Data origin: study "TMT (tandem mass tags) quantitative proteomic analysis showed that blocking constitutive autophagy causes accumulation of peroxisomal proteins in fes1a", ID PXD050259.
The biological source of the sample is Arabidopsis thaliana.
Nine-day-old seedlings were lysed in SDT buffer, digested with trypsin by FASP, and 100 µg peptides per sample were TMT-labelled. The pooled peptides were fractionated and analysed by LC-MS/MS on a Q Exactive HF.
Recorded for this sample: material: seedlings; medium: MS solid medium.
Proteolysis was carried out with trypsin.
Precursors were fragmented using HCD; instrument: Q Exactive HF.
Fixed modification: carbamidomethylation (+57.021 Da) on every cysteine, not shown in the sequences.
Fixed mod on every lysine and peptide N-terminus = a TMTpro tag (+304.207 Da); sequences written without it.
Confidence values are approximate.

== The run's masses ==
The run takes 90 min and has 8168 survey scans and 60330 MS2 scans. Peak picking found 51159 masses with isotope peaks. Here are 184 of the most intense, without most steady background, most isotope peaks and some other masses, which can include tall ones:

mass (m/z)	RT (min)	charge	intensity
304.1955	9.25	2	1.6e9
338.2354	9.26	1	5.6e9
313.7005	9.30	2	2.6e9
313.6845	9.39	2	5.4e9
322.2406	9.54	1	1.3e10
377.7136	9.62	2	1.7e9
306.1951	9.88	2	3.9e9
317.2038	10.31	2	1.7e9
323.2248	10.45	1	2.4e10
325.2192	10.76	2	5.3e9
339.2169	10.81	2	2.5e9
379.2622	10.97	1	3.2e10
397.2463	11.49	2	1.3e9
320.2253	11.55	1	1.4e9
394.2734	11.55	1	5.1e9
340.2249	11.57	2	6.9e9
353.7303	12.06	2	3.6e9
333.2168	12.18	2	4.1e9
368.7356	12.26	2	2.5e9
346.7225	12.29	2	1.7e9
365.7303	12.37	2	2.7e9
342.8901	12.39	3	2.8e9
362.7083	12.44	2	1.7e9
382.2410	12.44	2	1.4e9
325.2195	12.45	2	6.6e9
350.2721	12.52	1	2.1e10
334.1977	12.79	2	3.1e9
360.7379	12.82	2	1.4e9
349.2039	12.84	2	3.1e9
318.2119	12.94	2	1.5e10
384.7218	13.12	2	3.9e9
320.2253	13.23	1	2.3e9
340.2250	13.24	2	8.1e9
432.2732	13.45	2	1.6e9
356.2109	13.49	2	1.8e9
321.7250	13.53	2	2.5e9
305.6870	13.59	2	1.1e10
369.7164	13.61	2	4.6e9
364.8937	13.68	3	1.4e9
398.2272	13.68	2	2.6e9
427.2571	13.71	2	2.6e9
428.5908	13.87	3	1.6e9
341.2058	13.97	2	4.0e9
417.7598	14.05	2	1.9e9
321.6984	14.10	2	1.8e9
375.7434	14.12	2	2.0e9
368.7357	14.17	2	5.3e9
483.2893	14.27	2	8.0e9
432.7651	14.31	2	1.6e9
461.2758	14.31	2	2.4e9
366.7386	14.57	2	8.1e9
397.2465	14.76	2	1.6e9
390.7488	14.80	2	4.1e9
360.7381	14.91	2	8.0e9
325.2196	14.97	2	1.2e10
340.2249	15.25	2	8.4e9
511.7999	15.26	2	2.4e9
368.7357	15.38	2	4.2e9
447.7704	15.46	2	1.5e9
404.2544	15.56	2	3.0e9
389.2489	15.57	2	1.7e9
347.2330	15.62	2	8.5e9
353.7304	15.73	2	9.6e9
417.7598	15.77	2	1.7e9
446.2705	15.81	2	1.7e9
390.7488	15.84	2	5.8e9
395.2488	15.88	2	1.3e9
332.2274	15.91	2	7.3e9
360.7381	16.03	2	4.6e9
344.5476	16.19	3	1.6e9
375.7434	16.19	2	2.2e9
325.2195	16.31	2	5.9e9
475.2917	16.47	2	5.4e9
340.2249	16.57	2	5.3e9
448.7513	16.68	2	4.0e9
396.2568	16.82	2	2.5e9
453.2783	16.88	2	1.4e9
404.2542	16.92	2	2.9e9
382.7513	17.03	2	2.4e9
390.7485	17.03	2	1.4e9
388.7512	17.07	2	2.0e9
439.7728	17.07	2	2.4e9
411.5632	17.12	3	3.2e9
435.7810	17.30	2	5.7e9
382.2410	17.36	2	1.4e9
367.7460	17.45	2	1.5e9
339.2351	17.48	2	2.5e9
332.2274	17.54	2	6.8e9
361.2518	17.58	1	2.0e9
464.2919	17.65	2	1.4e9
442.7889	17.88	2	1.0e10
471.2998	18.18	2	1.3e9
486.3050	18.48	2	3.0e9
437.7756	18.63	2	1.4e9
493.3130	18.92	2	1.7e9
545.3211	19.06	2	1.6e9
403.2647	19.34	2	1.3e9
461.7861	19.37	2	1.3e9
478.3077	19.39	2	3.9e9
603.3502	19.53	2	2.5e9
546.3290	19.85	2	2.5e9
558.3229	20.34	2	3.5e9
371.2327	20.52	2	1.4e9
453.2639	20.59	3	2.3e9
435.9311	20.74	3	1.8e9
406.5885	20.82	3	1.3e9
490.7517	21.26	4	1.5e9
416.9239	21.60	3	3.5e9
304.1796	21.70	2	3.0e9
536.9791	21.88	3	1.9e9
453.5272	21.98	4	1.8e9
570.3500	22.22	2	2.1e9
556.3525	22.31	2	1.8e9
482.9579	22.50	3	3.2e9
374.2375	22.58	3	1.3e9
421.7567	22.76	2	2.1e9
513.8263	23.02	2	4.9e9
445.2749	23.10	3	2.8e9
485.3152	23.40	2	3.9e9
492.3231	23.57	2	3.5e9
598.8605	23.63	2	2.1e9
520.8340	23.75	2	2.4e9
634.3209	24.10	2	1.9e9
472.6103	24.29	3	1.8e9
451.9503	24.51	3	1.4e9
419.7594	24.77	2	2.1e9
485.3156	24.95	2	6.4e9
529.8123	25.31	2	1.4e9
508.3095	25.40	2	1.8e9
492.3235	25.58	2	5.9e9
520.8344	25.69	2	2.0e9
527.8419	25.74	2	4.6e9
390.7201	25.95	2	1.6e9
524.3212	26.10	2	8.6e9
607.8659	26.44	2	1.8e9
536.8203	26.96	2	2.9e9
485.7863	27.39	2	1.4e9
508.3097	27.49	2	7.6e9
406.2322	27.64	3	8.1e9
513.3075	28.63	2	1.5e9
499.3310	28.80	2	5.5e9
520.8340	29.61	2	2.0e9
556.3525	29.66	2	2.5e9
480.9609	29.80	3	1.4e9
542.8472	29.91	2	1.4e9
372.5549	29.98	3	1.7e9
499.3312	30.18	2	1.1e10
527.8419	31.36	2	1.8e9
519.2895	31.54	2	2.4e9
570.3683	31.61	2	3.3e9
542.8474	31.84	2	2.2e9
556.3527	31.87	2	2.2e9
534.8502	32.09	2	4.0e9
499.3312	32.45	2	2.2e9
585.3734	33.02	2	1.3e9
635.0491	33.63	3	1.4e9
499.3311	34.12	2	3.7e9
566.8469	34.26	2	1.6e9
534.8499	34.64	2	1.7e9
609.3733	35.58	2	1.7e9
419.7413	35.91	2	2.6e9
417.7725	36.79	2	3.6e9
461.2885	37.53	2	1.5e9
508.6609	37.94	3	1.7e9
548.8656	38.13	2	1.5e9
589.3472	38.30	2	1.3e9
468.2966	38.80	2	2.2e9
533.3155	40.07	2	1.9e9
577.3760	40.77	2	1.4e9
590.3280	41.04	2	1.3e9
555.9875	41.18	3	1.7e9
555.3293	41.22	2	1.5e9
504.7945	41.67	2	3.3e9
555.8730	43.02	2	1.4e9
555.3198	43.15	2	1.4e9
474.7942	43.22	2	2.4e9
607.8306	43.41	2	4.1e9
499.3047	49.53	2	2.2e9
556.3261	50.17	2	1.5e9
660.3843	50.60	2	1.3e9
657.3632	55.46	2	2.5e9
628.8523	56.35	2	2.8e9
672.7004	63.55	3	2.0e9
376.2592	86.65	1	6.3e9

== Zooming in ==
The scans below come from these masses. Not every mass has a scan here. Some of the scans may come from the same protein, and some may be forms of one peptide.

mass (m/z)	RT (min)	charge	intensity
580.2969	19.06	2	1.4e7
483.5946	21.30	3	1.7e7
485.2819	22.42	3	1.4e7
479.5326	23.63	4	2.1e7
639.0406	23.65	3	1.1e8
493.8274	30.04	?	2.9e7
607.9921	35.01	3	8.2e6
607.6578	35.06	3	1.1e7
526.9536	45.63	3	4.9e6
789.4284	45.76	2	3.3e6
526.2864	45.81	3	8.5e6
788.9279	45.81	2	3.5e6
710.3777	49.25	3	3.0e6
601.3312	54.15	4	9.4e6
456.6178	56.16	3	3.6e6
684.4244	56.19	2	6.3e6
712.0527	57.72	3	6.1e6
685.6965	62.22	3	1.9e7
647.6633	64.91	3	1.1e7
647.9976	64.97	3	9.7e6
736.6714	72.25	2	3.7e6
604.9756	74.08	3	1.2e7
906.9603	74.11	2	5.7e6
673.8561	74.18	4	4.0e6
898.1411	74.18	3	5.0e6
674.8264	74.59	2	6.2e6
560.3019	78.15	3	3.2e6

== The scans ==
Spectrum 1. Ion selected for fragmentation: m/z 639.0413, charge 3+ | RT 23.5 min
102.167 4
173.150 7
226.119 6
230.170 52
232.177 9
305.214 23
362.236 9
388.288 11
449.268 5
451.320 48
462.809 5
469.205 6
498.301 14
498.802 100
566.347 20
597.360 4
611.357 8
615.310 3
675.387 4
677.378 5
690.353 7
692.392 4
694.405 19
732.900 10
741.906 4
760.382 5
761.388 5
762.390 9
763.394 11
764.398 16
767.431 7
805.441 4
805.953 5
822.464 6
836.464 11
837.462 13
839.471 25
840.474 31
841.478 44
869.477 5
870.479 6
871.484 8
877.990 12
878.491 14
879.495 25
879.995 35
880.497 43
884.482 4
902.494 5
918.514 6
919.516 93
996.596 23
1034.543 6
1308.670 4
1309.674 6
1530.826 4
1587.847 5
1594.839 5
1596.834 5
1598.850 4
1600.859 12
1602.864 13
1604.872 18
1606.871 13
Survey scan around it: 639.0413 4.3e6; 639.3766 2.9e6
Ranked matches: {"GSKDPQQDK": "confident"}
Protein: Large ribosomal subunit protein uL11c (RPL11, Q9MAP3)
Fragment annotation: b4++ at 498.802; y5 at 919.516; y1 at 451.320; b4 at 996.596; intact tag at 305.214; y2 at 566.347; y3 at 694.405; b8++ at 732.900; b1 at 362.236; b6++ at 611.357; internal DPQQ at 469.205; y6 at 1034.543; y4 at 822.464; y3-NH3 at 677.378; b2 at 449.268; y5-NH3 at 902.494; b7++ at 675.387; y4-NH3 at 805.441

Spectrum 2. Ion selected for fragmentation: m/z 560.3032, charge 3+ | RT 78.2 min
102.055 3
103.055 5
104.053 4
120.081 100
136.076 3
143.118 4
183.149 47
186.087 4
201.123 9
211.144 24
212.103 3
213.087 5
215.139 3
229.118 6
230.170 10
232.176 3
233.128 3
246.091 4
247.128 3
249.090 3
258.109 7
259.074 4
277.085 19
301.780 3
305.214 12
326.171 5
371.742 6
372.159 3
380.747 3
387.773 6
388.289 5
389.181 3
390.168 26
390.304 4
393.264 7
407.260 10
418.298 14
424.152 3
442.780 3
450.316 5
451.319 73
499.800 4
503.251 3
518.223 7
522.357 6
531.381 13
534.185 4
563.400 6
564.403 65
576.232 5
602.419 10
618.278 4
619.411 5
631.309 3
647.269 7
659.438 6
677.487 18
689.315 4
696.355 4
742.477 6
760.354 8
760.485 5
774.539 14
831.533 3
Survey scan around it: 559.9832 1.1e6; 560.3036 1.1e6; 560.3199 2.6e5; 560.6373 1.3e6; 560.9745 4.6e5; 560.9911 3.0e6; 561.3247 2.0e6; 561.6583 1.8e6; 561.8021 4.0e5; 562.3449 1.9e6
Ranked matches: {"IIAGTAANMGIDID": "probable"}
Protein: Large ribosomal subunit protein uL11c (RPL11, Q9MAP3)
Fragment annotation: b1 at 418.298; b2 at 531.381; intact tag at 305.214; b3 at 602.419; b5-H2O at 742.477; b4 at 659.438; y2-H2O at 229.118; b5 at 760.485; imm(M) at 104.053; a1 at 390.304; y2 at 247.128

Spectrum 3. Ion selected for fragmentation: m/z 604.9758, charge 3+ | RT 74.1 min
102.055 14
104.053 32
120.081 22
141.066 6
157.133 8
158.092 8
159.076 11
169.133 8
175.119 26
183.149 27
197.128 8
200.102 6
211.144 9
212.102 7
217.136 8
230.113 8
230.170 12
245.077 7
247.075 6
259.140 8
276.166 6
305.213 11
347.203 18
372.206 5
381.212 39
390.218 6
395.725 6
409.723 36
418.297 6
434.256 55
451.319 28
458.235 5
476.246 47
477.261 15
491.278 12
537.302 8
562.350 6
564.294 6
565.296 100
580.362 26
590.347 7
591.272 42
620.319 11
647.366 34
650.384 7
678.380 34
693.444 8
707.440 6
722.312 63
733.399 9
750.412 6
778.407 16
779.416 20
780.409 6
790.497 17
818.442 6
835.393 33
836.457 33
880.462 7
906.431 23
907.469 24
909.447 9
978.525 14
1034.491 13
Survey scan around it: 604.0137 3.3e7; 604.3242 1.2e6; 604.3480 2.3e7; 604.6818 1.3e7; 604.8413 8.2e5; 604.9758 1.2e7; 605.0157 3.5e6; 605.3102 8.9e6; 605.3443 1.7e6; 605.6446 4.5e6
Ranked matches: {"EMLTGAALMDEATR": "confident"}
Protein: Glucose-6-phosphate isomerase 1, chloroplastic (PGI1, Q8H103)
Fragment annotation: b2 at 565.296; y6 at 722.312; b1 at 434.256; y4 at 476.246; y5 at 591.272; b3 at 678.380; b5 at 836.457; y7 at 835.393; imm(M) at 104.053; y1 at 175.119; y8 at 906.431; y3 at 347.203; b7 at 978.525; imm(E) at 102.055; y10 at 1034.491; intact tag at 305.213; internal TG at 159.076; y2-NH3 at 259.140; y1-NH3 at 158.092; y4-NH3++ at 230.113; a2 at 537.302; a3 at 650.384; internal DE at 245.077; internal MD at 247.075; internal TG-H2O at 141.066; internal GAA at 200.102; y2 at 276.166; b5-H2O at 818.442; y4-H2O at 458.235

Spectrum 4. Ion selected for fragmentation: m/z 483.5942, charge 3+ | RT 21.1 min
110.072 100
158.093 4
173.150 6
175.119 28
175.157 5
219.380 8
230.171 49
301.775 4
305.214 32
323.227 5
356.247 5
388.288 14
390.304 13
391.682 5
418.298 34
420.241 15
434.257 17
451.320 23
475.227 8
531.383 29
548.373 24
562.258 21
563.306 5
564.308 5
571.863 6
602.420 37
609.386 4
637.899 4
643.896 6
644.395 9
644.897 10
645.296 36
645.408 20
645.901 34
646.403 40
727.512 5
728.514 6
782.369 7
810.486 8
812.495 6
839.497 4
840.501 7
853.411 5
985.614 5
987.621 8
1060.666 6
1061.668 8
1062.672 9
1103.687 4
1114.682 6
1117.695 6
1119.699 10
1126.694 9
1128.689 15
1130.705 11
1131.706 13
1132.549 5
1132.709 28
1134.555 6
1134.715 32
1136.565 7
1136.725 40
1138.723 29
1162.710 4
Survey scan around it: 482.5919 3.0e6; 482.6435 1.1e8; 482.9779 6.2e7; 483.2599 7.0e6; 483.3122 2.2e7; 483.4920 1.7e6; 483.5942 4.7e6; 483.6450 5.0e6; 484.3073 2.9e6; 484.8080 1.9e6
Ranked matches: {"IIAHM[Oxidation]SANDR via the M+1 peak": "confident"}
Protein: Glucose-6-phosphate isomerase 1, chloroplastic (PGI1, Q8H103)
Fragment annotation: imm(H) at 110.072; b3 at 602.420; y6-CH4SO at 645.296; b1 at 418.298; intact tag at 305.214; b2 at 531.383; y1 at 175.119; y5 at 562.258; a1 at 390.304; y4 at 475.227; y1-NH3 at 158.093

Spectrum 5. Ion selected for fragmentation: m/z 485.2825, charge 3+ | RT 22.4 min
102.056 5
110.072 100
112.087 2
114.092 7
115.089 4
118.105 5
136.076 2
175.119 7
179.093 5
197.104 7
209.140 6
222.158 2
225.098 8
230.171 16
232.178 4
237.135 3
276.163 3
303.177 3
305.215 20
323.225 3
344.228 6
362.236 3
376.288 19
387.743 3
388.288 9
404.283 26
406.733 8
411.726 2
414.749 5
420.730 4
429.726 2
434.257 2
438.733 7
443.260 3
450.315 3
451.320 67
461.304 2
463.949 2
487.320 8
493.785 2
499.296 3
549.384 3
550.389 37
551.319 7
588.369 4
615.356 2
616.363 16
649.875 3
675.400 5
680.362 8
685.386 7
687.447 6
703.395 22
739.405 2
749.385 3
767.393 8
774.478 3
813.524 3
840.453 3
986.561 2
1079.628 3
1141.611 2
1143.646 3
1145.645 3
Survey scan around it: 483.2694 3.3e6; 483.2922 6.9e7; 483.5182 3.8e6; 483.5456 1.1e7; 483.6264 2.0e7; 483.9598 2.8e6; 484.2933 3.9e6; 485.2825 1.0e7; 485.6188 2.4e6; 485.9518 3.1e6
Ranked matches: {"VM[Oxidation]ESHVK": "confident"}
Protein: Cytochrome P450, family 706, subfamily A, polypeptide 1 (CYP706A1, F4JLY4)
Fragment annotation: imm(H) at 110.072; y1 at 451.320; y2 at 550.389; b1 at 404.283; b4-CH4SO at 703.395; intact tag at 305.215; a1 at 376.288; b3-CH4SO at 616.363; b4 at 767.393; internal SH at 225.098; b3 at 680.362; b2-CH4SO at 487.320; internal SH-CO at 197.104; b2 at 551.319; internal HV-CO at 209.140; y3++ at 344.228; y3 at 687.447; imm(E) at 102.056; internal HV at 237.135; y4 at 774.478; b4-H2O at 749.385; b5-CH4SO at 840.453; y5-H2O++ at 443.260; y4++ at 387.743; y6-CH4SO at 986.561; prec-CH4SO+++ at 463.949

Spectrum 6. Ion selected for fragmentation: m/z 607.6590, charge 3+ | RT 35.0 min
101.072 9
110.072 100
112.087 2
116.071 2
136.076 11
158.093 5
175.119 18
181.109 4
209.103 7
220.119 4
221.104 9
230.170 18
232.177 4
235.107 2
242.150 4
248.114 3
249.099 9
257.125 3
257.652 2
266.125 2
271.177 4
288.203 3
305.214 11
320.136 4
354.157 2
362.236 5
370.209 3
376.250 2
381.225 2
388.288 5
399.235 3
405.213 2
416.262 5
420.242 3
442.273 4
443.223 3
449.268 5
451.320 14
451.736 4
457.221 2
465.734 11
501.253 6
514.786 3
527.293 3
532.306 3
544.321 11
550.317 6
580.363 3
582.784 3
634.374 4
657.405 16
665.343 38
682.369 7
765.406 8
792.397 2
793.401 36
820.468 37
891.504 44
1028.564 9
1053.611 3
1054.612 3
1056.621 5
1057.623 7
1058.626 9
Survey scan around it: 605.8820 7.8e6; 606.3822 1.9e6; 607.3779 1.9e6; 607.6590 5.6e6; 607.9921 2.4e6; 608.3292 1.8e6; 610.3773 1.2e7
Ranked matches: {"GSTDQHAYIQQLR": "confident"}
Protein: Glucose-6-phosphate isomerase 1, chloroplastic (PGI1, Q8H103)
Fragment annotation: imm(H) at 110.072; y7 at 891.504; b4 at 665.343; y6 at 820.468; b5 at 793.401; y1 at 175.119; y5 at 657.405; y4 at 544.321; b6++ at 465.734; imm(Y) at 136.076; intact tag at 305.214; imm(Q) at 101.072; y8 at 1028.564; a5 at 765.406; internal HA at 209.103; b7++ at 501.253; b3 at 550.317; b2 at 449.268; y1-NH3 at 158.093; b1 at 362.236; y3 at 416.262; internal HA-CO at 181.109; internal IQ at 242.150; y2-NH3 at 271.177; internal QQ at 257.125; internal IQQ at 370.209; y4-NH3 at 527.293; y2 at 288.203; b8++ at 582.784; y3-NH3 at 399.235; b3-H2O at 532.306; y8++ at 514.786; internal AY at 235.107; imm(R-NH3) at 112.087; b6-NH3++ at 457.221; internal YIQ at 405.213; internal QH at 266.125

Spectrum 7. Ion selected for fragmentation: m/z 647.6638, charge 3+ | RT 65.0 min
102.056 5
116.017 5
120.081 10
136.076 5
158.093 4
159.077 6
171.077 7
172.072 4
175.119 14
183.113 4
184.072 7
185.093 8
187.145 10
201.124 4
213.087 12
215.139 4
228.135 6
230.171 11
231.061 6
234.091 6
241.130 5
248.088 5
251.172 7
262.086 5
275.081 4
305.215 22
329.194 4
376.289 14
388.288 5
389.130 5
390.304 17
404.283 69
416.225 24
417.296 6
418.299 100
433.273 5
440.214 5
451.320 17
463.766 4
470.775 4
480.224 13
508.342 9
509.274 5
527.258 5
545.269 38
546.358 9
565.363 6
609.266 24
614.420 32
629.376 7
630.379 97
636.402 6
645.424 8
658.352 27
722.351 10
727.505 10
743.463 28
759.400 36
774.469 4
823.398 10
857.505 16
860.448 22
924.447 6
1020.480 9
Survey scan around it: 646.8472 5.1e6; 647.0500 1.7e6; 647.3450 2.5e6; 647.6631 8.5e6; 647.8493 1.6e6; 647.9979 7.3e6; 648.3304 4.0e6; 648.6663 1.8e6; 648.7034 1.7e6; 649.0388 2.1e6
Ranked matches: {"LPDLNCTTIESAM[Oxidation]R": "confident"}
Protein: Large ribosomal subunit protein uL11c (RPL11, Q9MAP3)
Fragment annotation: b1 at 418.299; b3 at 630.379; y5-CH4SO at 545.269; y7-CH4SO at 759.400; b4 at 743.463; y6-CH4SO at 658.352; y4-CH4SO at 416.225; y5 at 609.266; y8-CH4SO at 860.448; intact tag at 305.215; a1 at 390.304; b5 at 857.505; y1 at 175.119; y4 at 480.224; y7 at 823.398; y6 at 722.351; y9-CH4SO at 1020.480; y8 at 924.447; internal PDLN at 440.214; imm(E) at 102.056; y3-CH4SO at 329.194; y1-NH3 at 158.093

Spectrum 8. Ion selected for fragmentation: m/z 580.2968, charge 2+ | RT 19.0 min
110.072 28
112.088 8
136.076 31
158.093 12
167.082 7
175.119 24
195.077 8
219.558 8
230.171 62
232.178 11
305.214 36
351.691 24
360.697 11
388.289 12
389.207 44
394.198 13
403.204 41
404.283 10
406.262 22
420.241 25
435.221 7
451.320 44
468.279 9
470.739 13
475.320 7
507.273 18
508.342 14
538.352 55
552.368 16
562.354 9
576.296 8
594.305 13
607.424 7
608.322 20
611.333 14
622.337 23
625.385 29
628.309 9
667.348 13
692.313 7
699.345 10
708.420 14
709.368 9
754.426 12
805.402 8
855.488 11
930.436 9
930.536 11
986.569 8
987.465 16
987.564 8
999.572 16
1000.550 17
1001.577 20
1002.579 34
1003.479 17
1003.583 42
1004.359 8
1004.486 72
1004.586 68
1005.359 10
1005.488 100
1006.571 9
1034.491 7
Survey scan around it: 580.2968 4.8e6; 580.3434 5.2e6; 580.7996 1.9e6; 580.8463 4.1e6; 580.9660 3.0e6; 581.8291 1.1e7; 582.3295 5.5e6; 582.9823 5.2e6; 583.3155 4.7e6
Ranked matches: {"YCATQGR": "probable"}
Protein: Xyloglucan endotransglucosylase/hydrolase protein 4 (XTH4, Q39099)
Fragment annotation: intact tag at 305.214; imm(Y) at 136.076; y1 at 175.119; y1-NH3 at 158.093; b3 at 699.345; b2 at 628.309; b1 at 468.279; imm(R-NH3) at 112.088; y6 at 692.313

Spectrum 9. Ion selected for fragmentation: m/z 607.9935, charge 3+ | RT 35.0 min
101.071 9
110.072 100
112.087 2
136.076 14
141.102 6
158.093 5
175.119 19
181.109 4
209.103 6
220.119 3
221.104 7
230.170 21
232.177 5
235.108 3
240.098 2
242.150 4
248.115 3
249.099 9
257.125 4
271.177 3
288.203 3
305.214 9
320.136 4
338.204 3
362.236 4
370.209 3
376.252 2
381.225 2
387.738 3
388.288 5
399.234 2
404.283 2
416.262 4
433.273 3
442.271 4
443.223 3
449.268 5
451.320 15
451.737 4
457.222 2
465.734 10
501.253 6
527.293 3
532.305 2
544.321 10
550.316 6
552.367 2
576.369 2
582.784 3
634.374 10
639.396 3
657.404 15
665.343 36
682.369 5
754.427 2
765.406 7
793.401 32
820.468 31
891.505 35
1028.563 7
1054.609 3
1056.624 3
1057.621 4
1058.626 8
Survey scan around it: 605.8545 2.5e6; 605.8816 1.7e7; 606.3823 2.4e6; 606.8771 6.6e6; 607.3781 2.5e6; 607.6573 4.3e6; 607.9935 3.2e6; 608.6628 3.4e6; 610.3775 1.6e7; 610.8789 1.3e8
Ranked matches: {"GSTDQHAYIQQLR via the M+1 peak": "confident"}
Protein: Glucose-6-phosphate isomerase 1, chloroplastic (PGI1, Q8H103)
Fragment annotation: imm(H) at 110.072; b4 at 665.343; y7 at 891.505; b5 at 793.401; y6 at 820.468; y1 at 175.119; y5 at 657.404; imm(Y) at 136.076; y4 at 544.321; b6++ at 465.734; intact tag at 305.214; imm(Q) at 101.071; y8 at 1028.563; a5 at 765.406; internal HA at 209.103; b7++ at 501.253; b3 at 550.316; b2 at 449.268; y1-NH3 at 158.093; internal IQ at 242.150; b1 at 362.236; internal QQ at 257.125; internal HA-CO at 181.109; y3 at 416.262; y2 at 288.203; y2-NH3 at 271.177; b8++ at 582.784; y4-NH3 at 527.293; internal AY at 235.108; internal IQQ at 370.209; b6-NH3++ at 457.222; b3-H2O at 532.305; y3-NH3 at 399.234; imm(R-NH3) at 112.087

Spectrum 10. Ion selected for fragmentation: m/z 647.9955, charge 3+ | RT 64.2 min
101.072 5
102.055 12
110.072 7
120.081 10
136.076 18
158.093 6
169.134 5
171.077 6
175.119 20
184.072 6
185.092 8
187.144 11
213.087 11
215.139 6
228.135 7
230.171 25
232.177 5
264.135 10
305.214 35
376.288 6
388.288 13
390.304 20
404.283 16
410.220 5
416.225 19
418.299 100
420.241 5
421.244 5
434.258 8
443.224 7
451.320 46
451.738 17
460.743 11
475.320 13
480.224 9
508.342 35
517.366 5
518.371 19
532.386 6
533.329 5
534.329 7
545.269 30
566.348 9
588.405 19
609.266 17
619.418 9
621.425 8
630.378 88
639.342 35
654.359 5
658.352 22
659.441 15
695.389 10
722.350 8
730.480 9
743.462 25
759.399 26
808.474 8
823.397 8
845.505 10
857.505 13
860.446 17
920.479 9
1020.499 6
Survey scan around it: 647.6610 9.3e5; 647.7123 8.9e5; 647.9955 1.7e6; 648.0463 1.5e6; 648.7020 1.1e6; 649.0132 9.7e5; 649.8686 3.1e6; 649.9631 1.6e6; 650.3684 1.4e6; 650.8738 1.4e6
Ranked matches: {"LPDLNCTTIESAM[Oxidation]R via the M+1 peak": "confident"}
Protein: Large ribosomal subunit protein uL11c (RPL11, Q9MAP3)
Fragment annotation: b1 at 418.299; b3 at 630.378; intact tag at 305.214; y5-CH4SO at 545.269; y7-CH4SO at 759.399; b4 at 743.462; y6-CH4SO at 658.352; a1 at 390.304; y1 at 175.119; y4-CH4SO at 416.225; y8-CH4SO at 860.446; y5 at 609.266; b5 at 857.505; imm(E) at 102.055; y4 at 480.224; y7 at 823.397; y6 at 722.350; y1-NH3 at 158.093

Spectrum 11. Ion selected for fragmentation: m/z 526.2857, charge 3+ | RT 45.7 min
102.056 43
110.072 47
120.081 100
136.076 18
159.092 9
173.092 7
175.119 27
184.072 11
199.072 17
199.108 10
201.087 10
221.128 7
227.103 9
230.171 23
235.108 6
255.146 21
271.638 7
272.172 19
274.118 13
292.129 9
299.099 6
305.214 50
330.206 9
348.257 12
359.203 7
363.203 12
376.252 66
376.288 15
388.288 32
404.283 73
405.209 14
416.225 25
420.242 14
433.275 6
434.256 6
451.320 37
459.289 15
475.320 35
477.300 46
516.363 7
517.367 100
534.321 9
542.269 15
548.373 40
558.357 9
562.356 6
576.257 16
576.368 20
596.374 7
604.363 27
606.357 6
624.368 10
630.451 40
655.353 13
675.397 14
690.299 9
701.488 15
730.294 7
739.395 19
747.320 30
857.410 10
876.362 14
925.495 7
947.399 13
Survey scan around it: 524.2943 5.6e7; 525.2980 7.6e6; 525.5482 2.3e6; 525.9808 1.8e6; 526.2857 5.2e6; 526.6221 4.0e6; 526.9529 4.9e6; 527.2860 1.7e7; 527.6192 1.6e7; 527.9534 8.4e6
Ranked matches: {"VLIAEGNCGSPR": "confident"}
Protein: Glucose-6-phosphate isomerase 1, chloroplastic (PGI1, Q8H103)
Fragment annotation: b2 at 517.367; b1 at 404.283; intact tag at 305.214; imm(E) at 102.056; b3 at 630.451; y7 at 747.320; y1 at 175.119; y4 at 416.225; y2-NH3 at 255.146; y2 at 272.172; y5 at 576.257; a1 at 376.288; b4 at 701.488; y8 at 876.362; y9 at 947.399; y6 at 690.299; y3 at 359.203; y7-NH3 at 730.294
Probably mixed in: AVTFSDLHTER [z=3] - y3 at 405.209; b2 at 475.320; y4 at 542.269; b3 at 576.368; y5 at 655.353; y7 at 857.410; b6 at 925.495

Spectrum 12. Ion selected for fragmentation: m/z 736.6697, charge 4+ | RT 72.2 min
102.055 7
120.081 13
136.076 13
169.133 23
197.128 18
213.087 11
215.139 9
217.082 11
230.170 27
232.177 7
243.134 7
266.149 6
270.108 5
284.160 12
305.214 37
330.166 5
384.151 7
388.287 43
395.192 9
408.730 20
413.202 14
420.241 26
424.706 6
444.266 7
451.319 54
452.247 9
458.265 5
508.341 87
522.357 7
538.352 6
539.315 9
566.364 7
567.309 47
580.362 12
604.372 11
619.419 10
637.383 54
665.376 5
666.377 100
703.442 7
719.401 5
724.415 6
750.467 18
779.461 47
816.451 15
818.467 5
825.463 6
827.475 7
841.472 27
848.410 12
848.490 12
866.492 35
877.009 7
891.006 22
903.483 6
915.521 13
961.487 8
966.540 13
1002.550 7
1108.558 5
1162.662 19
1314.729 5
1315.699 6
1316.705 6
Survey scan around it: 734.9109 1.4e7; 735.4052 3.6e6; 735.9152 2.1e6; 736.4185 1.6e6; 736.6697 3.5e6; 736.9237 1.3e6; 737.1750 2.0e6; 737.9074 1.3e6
Ranked matches: {"DFVISPDGNKVPVSELEGK via the M+1 peak": "confident"}
Protein: Probable nucleoredoxin 1 (At1g60420, O80763)
Fragment annotation: b3 at 666.377; y2 at 508.341; y3 at 637.383; y1 at 451.319; b4 at 779.461; b2 at 567.309; intact tag at 305.214; b5 at 866.492; b10++ at 841.472; b1 at 420.241; internal VP-CO at 169.133; b11++ at 891.006; y8 at 1162.662; y4 at 750.467; internal VP at 197.128; internal PDGNK at 816.451; internal ISPD at 413.202; imm(F) at 120.081; y6 at 966.540; internal PDGNKV at 915.521; internal PVS at 284.160; b5-H2O at 848.490; internal SE at 217.082; internal GNK at 604.372; internal PD at 213.087; internal EL-CO at 215.139; a2 at 539.315; internal EL at 243.134; internal PDGN at 384.151; imm(E) at 102.055; internal GNKV at 703.442; internal PVS-H2O at 266.149; internal SEL at 330.166; internal PDG at 270.108; internal DGNK at 719.401

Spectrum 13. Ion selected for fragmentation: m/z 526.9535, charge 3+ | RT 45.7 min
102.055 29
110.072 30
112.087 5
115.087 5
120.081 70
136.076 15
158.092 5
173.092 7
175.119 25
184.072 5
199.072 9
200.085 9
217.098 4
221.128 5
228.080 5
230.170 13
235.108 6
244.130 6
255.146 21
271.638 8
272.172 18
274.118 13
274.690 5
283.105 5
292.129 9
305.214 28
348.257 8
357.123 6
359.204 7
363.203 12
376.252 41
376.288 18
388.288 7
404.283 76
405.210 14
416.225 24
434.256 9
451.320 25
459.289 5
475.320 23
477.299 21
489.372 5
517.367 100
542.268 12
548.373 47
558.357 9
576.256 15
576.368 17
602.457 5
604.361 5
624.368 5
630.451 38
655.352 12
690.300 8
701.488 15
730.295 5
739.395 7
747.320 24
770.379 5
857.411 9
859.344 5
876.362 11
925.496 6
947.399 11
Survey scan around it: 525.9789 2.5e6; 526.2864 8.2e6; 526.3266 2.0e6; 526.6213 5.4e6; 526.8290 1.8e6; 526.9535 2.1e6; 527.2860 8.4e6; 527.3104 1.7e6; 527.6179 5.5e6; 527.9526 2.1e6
Ranked matches: {"VLIAEGNCGSPR via the M+2 peak": "confident"}
Protein: Glucose-6-phosphate isomerase 1, chloroplastic (PGI1, Q8H103)
Fragment annotation: b2 at 517.367; b1 at 404.283; b3 at 630.451; imm(E) at 102.055; intact tag at 305.214; y1 at 175.119; y7 at 747.320; y4 at 416.225; y2-NH3 at 255.146; a1 at 376.288; y2 at 272.172; y5 at 576.256; b4 at 701.488; y9 at 947.399; y8 at 876.362; y6 at 690.300; y3 at 359.204; a3 at 602.457; y7-NH3 at 730.295; y1-NH3 at 158.092; y8-NH3 at 859.344; a2 at 489.372; imm(R-NH3) at 112.087

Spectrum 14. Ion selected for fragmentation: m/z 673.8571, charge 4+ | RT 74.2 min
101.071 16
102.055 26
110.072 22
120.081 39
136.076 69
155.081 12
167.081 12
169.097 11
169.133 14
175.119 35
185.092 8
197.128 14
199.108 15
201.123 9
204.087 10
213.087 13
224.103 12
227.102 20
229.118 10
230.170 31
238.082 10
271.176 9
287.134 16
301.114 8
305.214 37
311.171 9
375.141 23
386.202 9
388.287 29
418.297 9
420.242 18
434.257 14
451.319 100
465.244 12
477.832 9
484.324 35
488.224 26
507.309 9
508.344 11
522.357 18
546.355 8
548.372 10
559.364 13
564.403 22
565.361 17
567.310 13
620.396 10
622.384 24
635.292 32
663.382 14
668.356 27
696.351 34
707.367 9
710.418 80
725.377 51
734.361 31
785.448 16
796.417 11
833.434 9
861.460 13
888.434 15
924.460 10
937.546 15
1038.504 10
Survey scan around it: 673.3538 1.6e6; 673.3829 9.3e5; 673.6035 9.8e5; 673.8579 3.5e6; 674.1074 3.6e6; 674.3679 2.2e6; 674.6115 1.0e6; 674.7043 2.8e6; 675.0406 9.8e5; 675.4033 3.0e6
Ranked matches: {"EFDLDGNTVNQGLTVYGNK": "probable"}
Protein: Glucose-6-phosphate isomerase 1, chloroplastic (PGI1, Q8H103)
Fragment annotation: y1 at 451.319; imm(Y) at 136.076; imm(F) at 120.081; intact tag at 305.214; b3 at 696.351; a3 at 668.356; imm(E) at 102.055; y3 at 622.384; y2 at 565.361; imm(Q) at 101.071; y4 at 785.448; b1 at 434.257; b5 at 924.460

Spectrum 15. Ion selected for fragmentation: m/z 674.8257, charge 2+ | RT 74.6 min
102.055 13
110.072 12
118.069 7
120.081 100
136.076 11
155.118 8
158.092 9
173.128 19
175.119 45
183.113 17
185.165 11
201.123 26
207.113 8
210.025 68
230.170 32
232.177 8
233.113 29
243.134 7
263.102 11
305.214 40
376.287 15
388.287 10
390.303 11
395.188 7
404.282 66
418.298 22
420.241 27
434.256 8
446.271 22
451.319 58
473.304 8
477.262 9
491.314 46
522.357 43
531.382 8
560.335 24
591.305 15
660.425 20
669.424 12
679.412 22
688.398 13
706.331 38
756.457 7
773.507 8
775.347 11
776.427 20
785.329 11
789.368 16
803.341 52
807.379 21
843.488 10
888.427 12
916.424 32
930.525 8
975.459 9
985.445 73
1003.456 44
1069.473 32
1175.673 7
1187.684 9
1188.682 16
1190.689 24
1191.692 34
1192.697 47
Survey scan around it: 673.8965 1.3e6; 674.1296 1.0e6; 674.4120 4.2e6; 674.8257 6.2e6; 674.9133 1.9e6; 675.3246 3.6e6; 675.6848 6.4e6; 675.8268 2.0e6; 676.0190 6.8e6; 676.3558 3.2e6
Ranked matches: no reliable match
Several fragments fit a peptide of similar m/z: LLEIEATVR [z=2] - y1 at 175.119; y4 at 446.271; b2 at 531.382; b3 at 660.425; y6 at 688.398; b4 at 773.507; y8 at 930.525

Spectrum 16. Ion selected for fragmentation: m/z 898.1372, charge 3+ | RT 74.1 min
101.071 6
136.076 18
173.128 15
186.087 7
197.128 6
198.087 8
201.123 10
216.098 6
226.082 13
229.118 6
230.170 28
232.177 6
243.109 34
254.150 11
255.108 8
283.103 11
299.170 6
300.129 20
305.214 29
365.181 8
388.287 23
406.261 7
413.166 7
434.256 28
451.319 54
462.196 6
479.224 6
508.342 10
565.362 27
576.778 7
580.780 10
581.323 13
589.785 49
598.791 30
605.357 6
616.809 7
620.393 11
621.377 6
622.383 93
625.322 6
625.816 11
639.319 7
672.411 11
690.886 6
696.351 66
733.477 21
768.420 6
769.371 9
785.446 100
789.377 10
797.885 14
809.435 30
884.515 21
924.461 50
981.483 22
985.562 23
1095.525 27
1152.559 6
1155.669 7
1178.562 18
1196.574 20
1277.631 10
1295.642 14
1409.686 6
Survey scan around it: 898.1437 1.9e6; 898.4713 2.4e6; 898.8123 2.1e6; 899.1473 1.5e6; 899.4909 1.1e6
The same neutral mass as scan 14, in a different charge state and at about the same time. Shared peaks include scan 14's b1, b3, b5, y1, y2, y3 and y4.
Ranked matches: {"EFDLDGNTVNQGLTVYGNK": "confident"}
Protein: Glucose-6-phosphate isomerase 1, chloroplastic (PGI1, Q8H103)
Fragment annotation: y4 at 785.446; y3 at 622.383; b3 at 696.351; y1 at 451.319; b5 at 924.461; internal NQ at 243.109; b4 at 809.435; intact tag at 305.214; b1 at 434.256; b7 at 1095.525; y2 at 565.362; y6 at 985.562; b6 at 981.483; y5 at 884.515; internal NQG at 300.129; b8 at 1196.574; imm(Y) at 136.076; b8-H2O at 1178.562; internal TV-CO at 173.128; b9 at 1295.642; b2 at 581.323; b9-H2O at 1277.631; internal TV at 201.123; internal NT-H2O at 198.087; internal QG at 186.087; a1 at 406.261; y8 at 1155.669; imm(Q) at 101.071; b10 at 1409.686; internal QGL at 299.170; internal DL at 229.118; y4-NH3 at 768.420; y3-NH3 at 605.357; internal NT at 216.098

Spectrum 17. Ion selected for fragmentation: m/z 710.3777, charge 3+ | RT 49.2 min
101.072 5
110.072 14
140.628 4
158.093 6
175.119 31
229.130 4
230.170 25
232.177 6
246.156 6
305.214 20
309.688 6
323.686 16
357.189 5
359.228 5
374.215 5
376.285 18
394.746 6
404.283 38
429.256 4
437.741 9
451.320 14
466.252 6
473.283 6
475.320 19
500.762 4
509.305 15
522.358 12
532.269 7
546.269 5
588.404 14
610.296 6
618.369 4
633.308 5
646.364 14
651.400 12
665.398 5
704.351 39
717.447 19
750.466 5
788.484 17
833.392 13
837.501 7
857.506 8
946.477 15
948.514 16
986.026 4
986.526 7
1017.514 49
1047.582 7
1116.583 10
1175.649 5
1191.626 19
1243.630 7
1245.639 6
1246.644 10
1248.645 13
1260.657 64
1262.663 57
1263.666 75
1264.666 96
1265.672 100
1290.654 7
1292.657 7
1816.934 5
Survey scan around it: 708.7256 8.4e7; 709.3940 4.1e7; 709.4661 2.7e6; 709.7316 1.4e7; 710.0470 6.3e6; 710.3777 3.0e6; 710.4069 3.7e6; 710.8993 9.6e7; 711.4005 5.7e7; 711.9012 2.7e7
Ranked matches: {"GFHIDGCQASVEAK via the M+2 peak": "probable"}
Protein: Xyloglucan endotransglucosylase/hydrolase protein 4 (XTH4, Q39099)
Fragment annotation: intact tag at 305.214; b3++ at 323.686; b2 at 509.305; y1 at 451.320; imm(H) at 110.072; b3 at 646.364; y2 at 522.358; y3 at 651.400; b5++ at 437.741; y5 at 837.501; b8++ at 610.296; b6++ at 466.252; imm(Q) at 101.072; y4 at 750.466; b7++ at 546.269; a3 at 618.369

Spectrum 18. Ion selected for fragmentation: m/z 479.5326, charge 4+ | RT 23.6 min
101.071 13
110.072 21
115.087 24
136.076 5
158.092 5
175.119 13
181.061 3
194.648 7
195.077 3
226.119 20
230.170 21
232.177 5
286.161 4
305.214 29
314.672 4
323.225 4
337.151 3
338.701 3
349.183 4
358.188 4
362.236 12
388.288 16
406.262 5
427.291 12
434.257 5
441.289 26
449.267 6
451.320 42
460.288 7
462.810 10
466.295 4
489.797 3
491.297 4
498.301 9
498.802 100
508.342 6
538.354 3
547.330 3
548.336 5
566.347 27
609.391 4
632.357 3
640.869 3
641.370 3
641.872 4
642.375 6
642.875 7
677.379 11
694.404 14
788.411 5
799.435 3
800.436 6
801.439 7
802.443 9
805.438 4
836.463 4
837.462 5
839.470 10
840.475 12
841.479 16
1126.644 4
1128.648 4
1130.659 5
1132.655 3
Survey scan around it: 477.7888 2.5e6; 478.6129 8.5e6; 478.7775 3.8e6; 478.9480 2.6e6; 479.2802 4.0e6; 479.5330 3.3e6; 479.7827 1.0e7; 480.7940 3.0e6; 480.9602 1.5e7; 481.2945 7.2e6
The same neutral mass as scan 1, in a different charge state and at about the same time. Shared peaks include scan 1's b1, b2, b4++, y1, y2 and y3.
Ranked matches: {"GSKDPQQDK": "confident"}
Protein: Large ribosomal subunit protein uL11c (RPL11, Q9MAP3)
Fragment annotation: b4++ at 498.802; y1 at 451.320; intact tag at 305.214; y2 at 566.347; b3++ at 441.289; y3 at 694.404; imm(Q) at 101.071; b1 at 362.236; y3-NH3 at 677.379; b2 at 449.267; y2-H2O at 548.336; y4-NH3 at 805.438; y3-H2O++ at 338.701; b4-H2O++ at 489.797; b5++ at 547.330

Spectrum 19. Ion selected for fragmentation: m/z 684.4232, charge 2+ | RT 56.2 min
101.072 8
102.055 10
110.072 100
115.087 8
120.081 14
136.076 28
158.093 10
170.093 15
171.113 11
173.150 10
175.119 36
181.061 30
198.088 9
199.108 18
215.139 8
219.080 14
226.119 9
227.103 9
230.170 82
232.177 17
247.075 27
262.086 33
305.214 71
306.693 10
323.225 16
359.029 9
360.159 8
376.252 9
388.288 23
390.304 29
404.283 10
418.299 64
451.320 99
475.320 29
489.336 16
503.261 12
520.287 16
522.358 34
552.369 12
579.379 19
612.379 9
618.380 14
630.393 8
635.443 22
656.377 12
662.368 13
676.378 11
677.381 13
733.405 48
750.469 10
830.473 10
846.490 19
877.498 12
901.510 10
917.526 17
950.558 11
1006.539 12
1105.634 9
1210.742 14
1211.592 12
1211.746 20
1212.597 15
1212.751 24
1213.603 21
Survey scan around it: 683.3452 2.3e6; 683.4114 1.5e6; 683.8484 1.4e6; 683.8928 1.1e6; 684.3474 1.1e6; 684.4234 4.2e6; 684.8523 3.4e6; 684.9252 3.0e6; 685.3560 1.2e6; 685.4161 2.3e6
Ranked matches: {"LAEDLAK": "probable"}
Protein: Mannosyl-oligosaccharide 1,2-alpha-mannosidase MNS3 (MNS3, Q93Y37)
Fragment annotation: y1 at 451.320; intact tag at 305.214; b1 at 418.299; b4 at 733.405; y2 at 522.358; a1 at 390.304; y3 at 635.443; b5 at 846.490; b6 at 917.526; b2 at 489.336; b3 at 618.380; y4 at 750.469; imm(E) at 102.055

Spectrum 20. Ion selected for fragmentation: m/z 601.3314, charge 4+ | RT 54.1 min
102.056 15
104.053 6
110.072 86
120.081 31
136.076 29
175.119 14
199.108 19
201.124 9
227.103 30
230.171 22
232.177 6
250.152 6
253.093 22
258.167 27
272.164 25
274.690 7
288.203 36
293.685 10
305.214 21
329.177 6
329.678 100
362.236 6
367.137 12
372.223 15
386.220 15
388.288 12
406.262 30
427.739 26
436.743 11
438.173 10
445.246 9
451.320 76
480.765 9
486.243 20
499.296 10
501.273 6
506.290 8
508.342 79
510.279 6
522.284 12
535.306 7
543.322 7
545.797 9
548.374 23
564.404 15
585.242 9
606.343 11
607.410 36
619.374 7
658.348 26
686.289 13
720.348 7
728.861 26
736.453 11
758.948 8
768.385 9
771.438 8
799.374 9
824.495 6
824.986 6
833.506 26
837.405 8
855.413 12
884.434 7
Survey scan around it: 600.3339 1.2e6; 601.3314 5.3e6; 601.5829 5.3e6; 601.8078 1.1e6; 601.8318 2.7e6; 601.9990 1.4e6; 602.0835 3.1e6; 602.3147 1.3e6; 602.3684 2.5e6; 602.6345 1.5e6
Ranked matches: {"THDITFANHDLPEVGK": "confident"}
Protein: Cytochrome P450, family 706, subfamily A, polypeptide 1 (CYP706A1, F4JLY4)
Fragment annotation: b3++ at 329.678; imm(H) at 110.072; y2 at 508.342; y1 at 451.320; y3 at 607.410; imm(F) at 120.081; internal PE at 227.103; b1 at 406.262; b3 at 658.348; y5 at 833.506; b10++ at 728.861; b5-H2O++ at 427.739; b2++ at 272.164; internal HD at 253.093; intact tag at 305.214; b10+++ at 486.243; internal PE-CO at 199.108; imm(E) at 102.056; b4++ at 386.220; internal NHD at 367.137; y4 at 736.453; b5++ at 436.743; internal ANHD at 438.173; b7++ at 545.797; b4 at 771.438; b2 at 543.322; b10-NH3++ at 720.348; b6++ at 510.279; b6-H2O++ at 501.273

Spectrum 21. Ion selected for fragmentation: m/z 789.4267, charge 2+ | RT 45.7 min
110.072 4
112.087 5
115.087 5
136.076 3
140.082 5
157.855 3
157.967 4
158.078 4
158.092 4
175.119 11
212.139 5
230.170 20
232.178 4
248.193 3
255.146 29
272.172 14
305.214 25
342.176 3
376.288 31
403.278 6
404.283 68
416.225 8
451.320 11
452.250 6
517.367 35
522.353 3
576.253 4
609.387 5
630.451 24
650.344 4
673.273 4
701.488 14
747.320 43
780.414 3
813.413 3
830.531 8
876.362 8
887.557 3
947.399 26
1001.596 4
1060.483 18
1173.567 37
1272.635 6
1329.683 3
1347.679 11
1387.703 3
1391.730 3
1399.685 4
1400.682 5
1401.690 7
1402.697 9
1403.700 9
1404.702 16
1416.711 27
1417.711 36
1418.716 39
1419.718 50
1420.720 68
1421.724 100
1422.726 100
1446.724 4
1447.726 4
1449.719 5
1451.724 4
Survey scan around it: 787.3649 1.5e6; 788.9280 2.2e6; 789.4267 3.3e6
Ranked matches: {"VLIAEGNCGSPR via the M+1 peak": "confident"}
Protein: Glucose-6-phosphate isomerase 1, chloroplastic (PGI1, Q8H103)
Fragment annotation: b1 at 404.283; y7 at 747.320; y11 at 1173.567; b2 at 517.367; a1 at 376.288; y2-NH3 at 255.146; y9 at 947.399; intact tag at 305.214; b3 at 630.451; y10 at 1060.483; b4 at 701.488; y2 at 272.172; y1 at 175.119; b5 at 830.531; y4 at 416.225; y8 at 876.362; imm(R-NH3) at 112.087; y6-NH3 at 673.273; y5 at 576.253; b7 at 1001.596; y1-NH3 at 158.092; b6 at 887.557; y3-NH3 at 342.176; prec-NH3++ at 780.414

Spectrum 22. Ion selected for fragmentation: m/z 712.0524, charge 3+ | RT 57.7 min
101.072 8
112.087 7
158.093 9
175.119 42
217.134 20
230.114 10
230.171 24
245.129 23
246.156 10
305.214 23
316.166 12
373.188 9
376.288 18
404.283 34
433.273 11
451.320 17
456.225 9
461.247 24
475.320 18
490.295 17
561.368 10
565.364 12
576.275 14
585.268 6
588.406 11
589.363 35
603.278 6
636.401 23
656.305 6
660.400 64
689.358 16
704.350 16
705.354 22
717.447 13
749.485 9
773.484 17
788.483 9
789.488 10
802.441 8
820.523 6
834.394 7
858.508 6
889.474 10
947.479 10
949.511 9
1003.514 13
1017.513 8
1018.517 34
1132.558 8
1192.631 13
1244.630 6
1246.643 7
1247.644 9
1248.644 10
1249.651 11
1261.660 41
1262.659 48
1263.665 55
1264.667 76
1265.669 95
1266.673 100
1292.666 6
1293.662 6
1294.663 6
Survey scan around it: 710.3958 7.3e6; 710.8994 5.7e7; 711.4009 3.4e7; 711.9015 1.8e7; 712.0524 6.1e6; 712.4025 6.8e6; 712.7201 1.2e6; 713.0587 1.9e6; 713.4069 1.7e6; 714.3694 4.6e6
Ranked matches: {"QGVAITQENSLLDNTAR": "confident"}
Protein: Glucose-6-phosphate isomerase 1, chloroplastic (PGI1, Q8H103)
Fragment annotation: b4 at 660.400; y1 at 175.119; b3 at 589.363; y4 at 461.247; intact tag at 305.214; b2 at 490.295; b5 at 773.484; y6 at 689.358; y5 at 576.275; y9 at 1003.514; b1 at 433.273; y2 at 246.156; y8 at 889.474; a3 at 561.368; y1-NH3 at 158.093; imm(Q) at 101.072; y7 at 802.441; y10 at 1132.558; imm(R-NH3) at 112.087
Probably mixed in: VALEACVQAR [z=2] - b2 at 475.320; b3 at 588.406; y6 at 704.350; b4 at 717.447; b5 at 788.483; y9 at 1017.513

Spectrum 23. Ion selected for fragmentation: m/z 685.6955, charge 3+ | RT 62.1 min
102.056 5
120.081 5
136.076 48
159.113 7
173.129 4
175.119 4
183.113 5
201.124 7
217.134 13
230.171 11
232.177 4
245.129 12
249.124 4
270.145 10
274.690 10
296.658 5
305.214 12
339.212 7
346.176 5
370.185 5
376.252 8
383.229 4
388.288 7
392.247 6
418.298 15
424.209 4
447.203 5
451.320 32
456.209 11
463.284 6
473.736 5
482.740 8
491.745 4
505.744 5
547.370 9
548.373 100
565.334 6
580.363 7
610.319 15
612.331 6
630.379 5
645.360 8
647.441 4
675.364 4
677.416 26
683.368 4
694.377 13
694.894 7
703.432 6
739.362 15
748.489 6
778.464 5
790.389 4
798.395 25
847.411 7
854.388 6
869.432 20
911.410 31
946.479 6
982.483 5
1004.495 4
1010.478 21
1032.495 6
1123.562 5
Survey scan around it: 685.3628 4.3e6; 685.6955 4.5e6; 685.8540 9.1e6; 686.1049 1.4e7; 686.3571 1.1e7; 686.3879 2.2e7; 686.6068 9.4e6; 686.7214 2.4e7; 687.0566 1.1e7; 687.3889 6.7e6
Ranked matches: {"SYGADAYPFTPEK via the M+1 peak": "confident"}
Protein: Probable nucleoredoxin 1 (At1g60420, O80763)
Fragment annotation: imm(Y) at 136.076; y1 at 451.320; y3 at 677.416; b5 at 798.395; b6 at 869.432; intact tag at 305.214; y2 at 580.363; y3++ at 339.212; b7 at 1032.495; b3 at 612.331; b1 at 392.247; internal PFT at 346.176; imm(F) at 120.081; y4 at 778.464; imm(E) at 102.056; a7 at 1004.495; b4 at 683.368

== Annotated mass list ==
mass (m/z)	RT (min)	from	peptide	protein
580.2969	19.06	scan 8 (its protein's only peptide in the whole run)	YCATQGR	XTH4 (rests on one peptide)
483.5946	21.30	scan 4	IIAHM[Oxidation]SANDR via the M+1 peak	PGI1
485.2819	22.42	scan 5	VM[Oxidation]ESHVK	CYP706A1
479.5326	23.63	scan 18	GSKDPQQDK	RPL11
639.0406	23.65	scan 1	GSKDPQQDK	RPL11
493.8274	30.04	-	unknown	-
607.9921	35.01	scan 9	GSTDQHAYIQQLR via the M+1 peak	PGI1
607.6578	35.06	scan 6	GSTDQHAYIQQLR	PGI1
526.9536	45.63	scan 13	VLIAEGNCGSPR via the M+2 peak	PGI1
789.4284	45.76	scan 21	VLIAEGNCGSPR via the M+1 peak	PGI1
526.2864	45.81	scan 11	VLIAEGNCGSPR	PGI1
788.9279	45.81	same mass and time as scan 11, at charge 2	VLIAEGNCGSPR	PGI1
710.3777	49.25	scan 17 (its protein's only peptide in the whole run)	GFHIDGCQASVEAK via the M+2 peak	XTH4 (rests on one peptide)
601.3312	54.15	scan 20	THDITFANHDLPEVGK	CYP706A1
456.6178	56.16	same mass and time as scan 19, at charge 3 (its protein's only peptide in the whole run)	LAEDLAK	MNS3 (rests on one peptide)
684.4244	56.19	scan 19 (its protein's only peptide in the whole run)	LAEDLAK	MNS3 (rests on one peptide)
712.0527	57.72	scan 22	QGVAITQENSLLDNTAR	PGI1
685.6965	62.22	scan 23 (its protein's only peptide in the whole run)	SYGADAYPFTPEK via the M+1 peak	At1g60420 (rests on one peptide)
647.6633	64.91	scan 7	LPDLNCTTIESAM[Oxidation]R	RPL11
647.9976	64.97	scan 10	LPDLNCTTIESAM[Oxidation]R via the M+1 peak	RPL11
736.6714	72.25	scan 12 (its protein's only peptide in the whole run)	DFVISPDGNKVPVSELEGK via the M+1 peak	At1g60420 (rests on one peptide)
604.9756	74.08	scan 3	EMLTGAALMDEATR	PGI1
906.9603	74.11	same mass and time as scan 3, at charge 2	EMLTGAALMDEATR	PGI1
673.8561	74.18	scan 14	EFDLDGNTVNQGLTVYGNK	PGI1
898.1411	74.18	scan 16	EFDLDGNTVNQGLTVYGNK	PGI1
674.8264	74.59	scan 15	unknown	-
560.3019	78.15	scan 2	IIAGTAANMGIDID	RPL11

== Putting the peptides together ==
- Scans 1, 2, 7, 10 and 18: 3 peptides of Large ribosomal subunit protein uL11c (RPL11, Q9MAP3). These scans cover residues 157-165 and 182-209 of its 222 residues.
- Scans 3, 4, 6, 9, 11, 13, 14, 16, 21 and 22: 6 peptides of Glucose-6-phosphate isomerase 1, chloroplastic (PGI1, Q8H103). These scans cover residues 275-291, 329-342, 397-428 and 576-597 of its 613 residues.
- Scans 5 and 20: 2 peptides of Cytochrome P450, family 706, subfamily A, polypeptide 1 (CYP706A1, F4JLY4). These scans cover residues 144-159 and 306-312 of its 557 residues.
- Scans 8 and 17: 2 peptides of Xyloglucan endotransglucosylase/hydrolase protein 4 (XTH4, Q39099). These scans cover residues 225-245 of its 296 residues.
- Scans 12 and 23: 2 peptides of Probable nucleoredoxin 1 (At1g60420, O80763). These scans cover residues 147-159 and 186-204 of its 578 residues.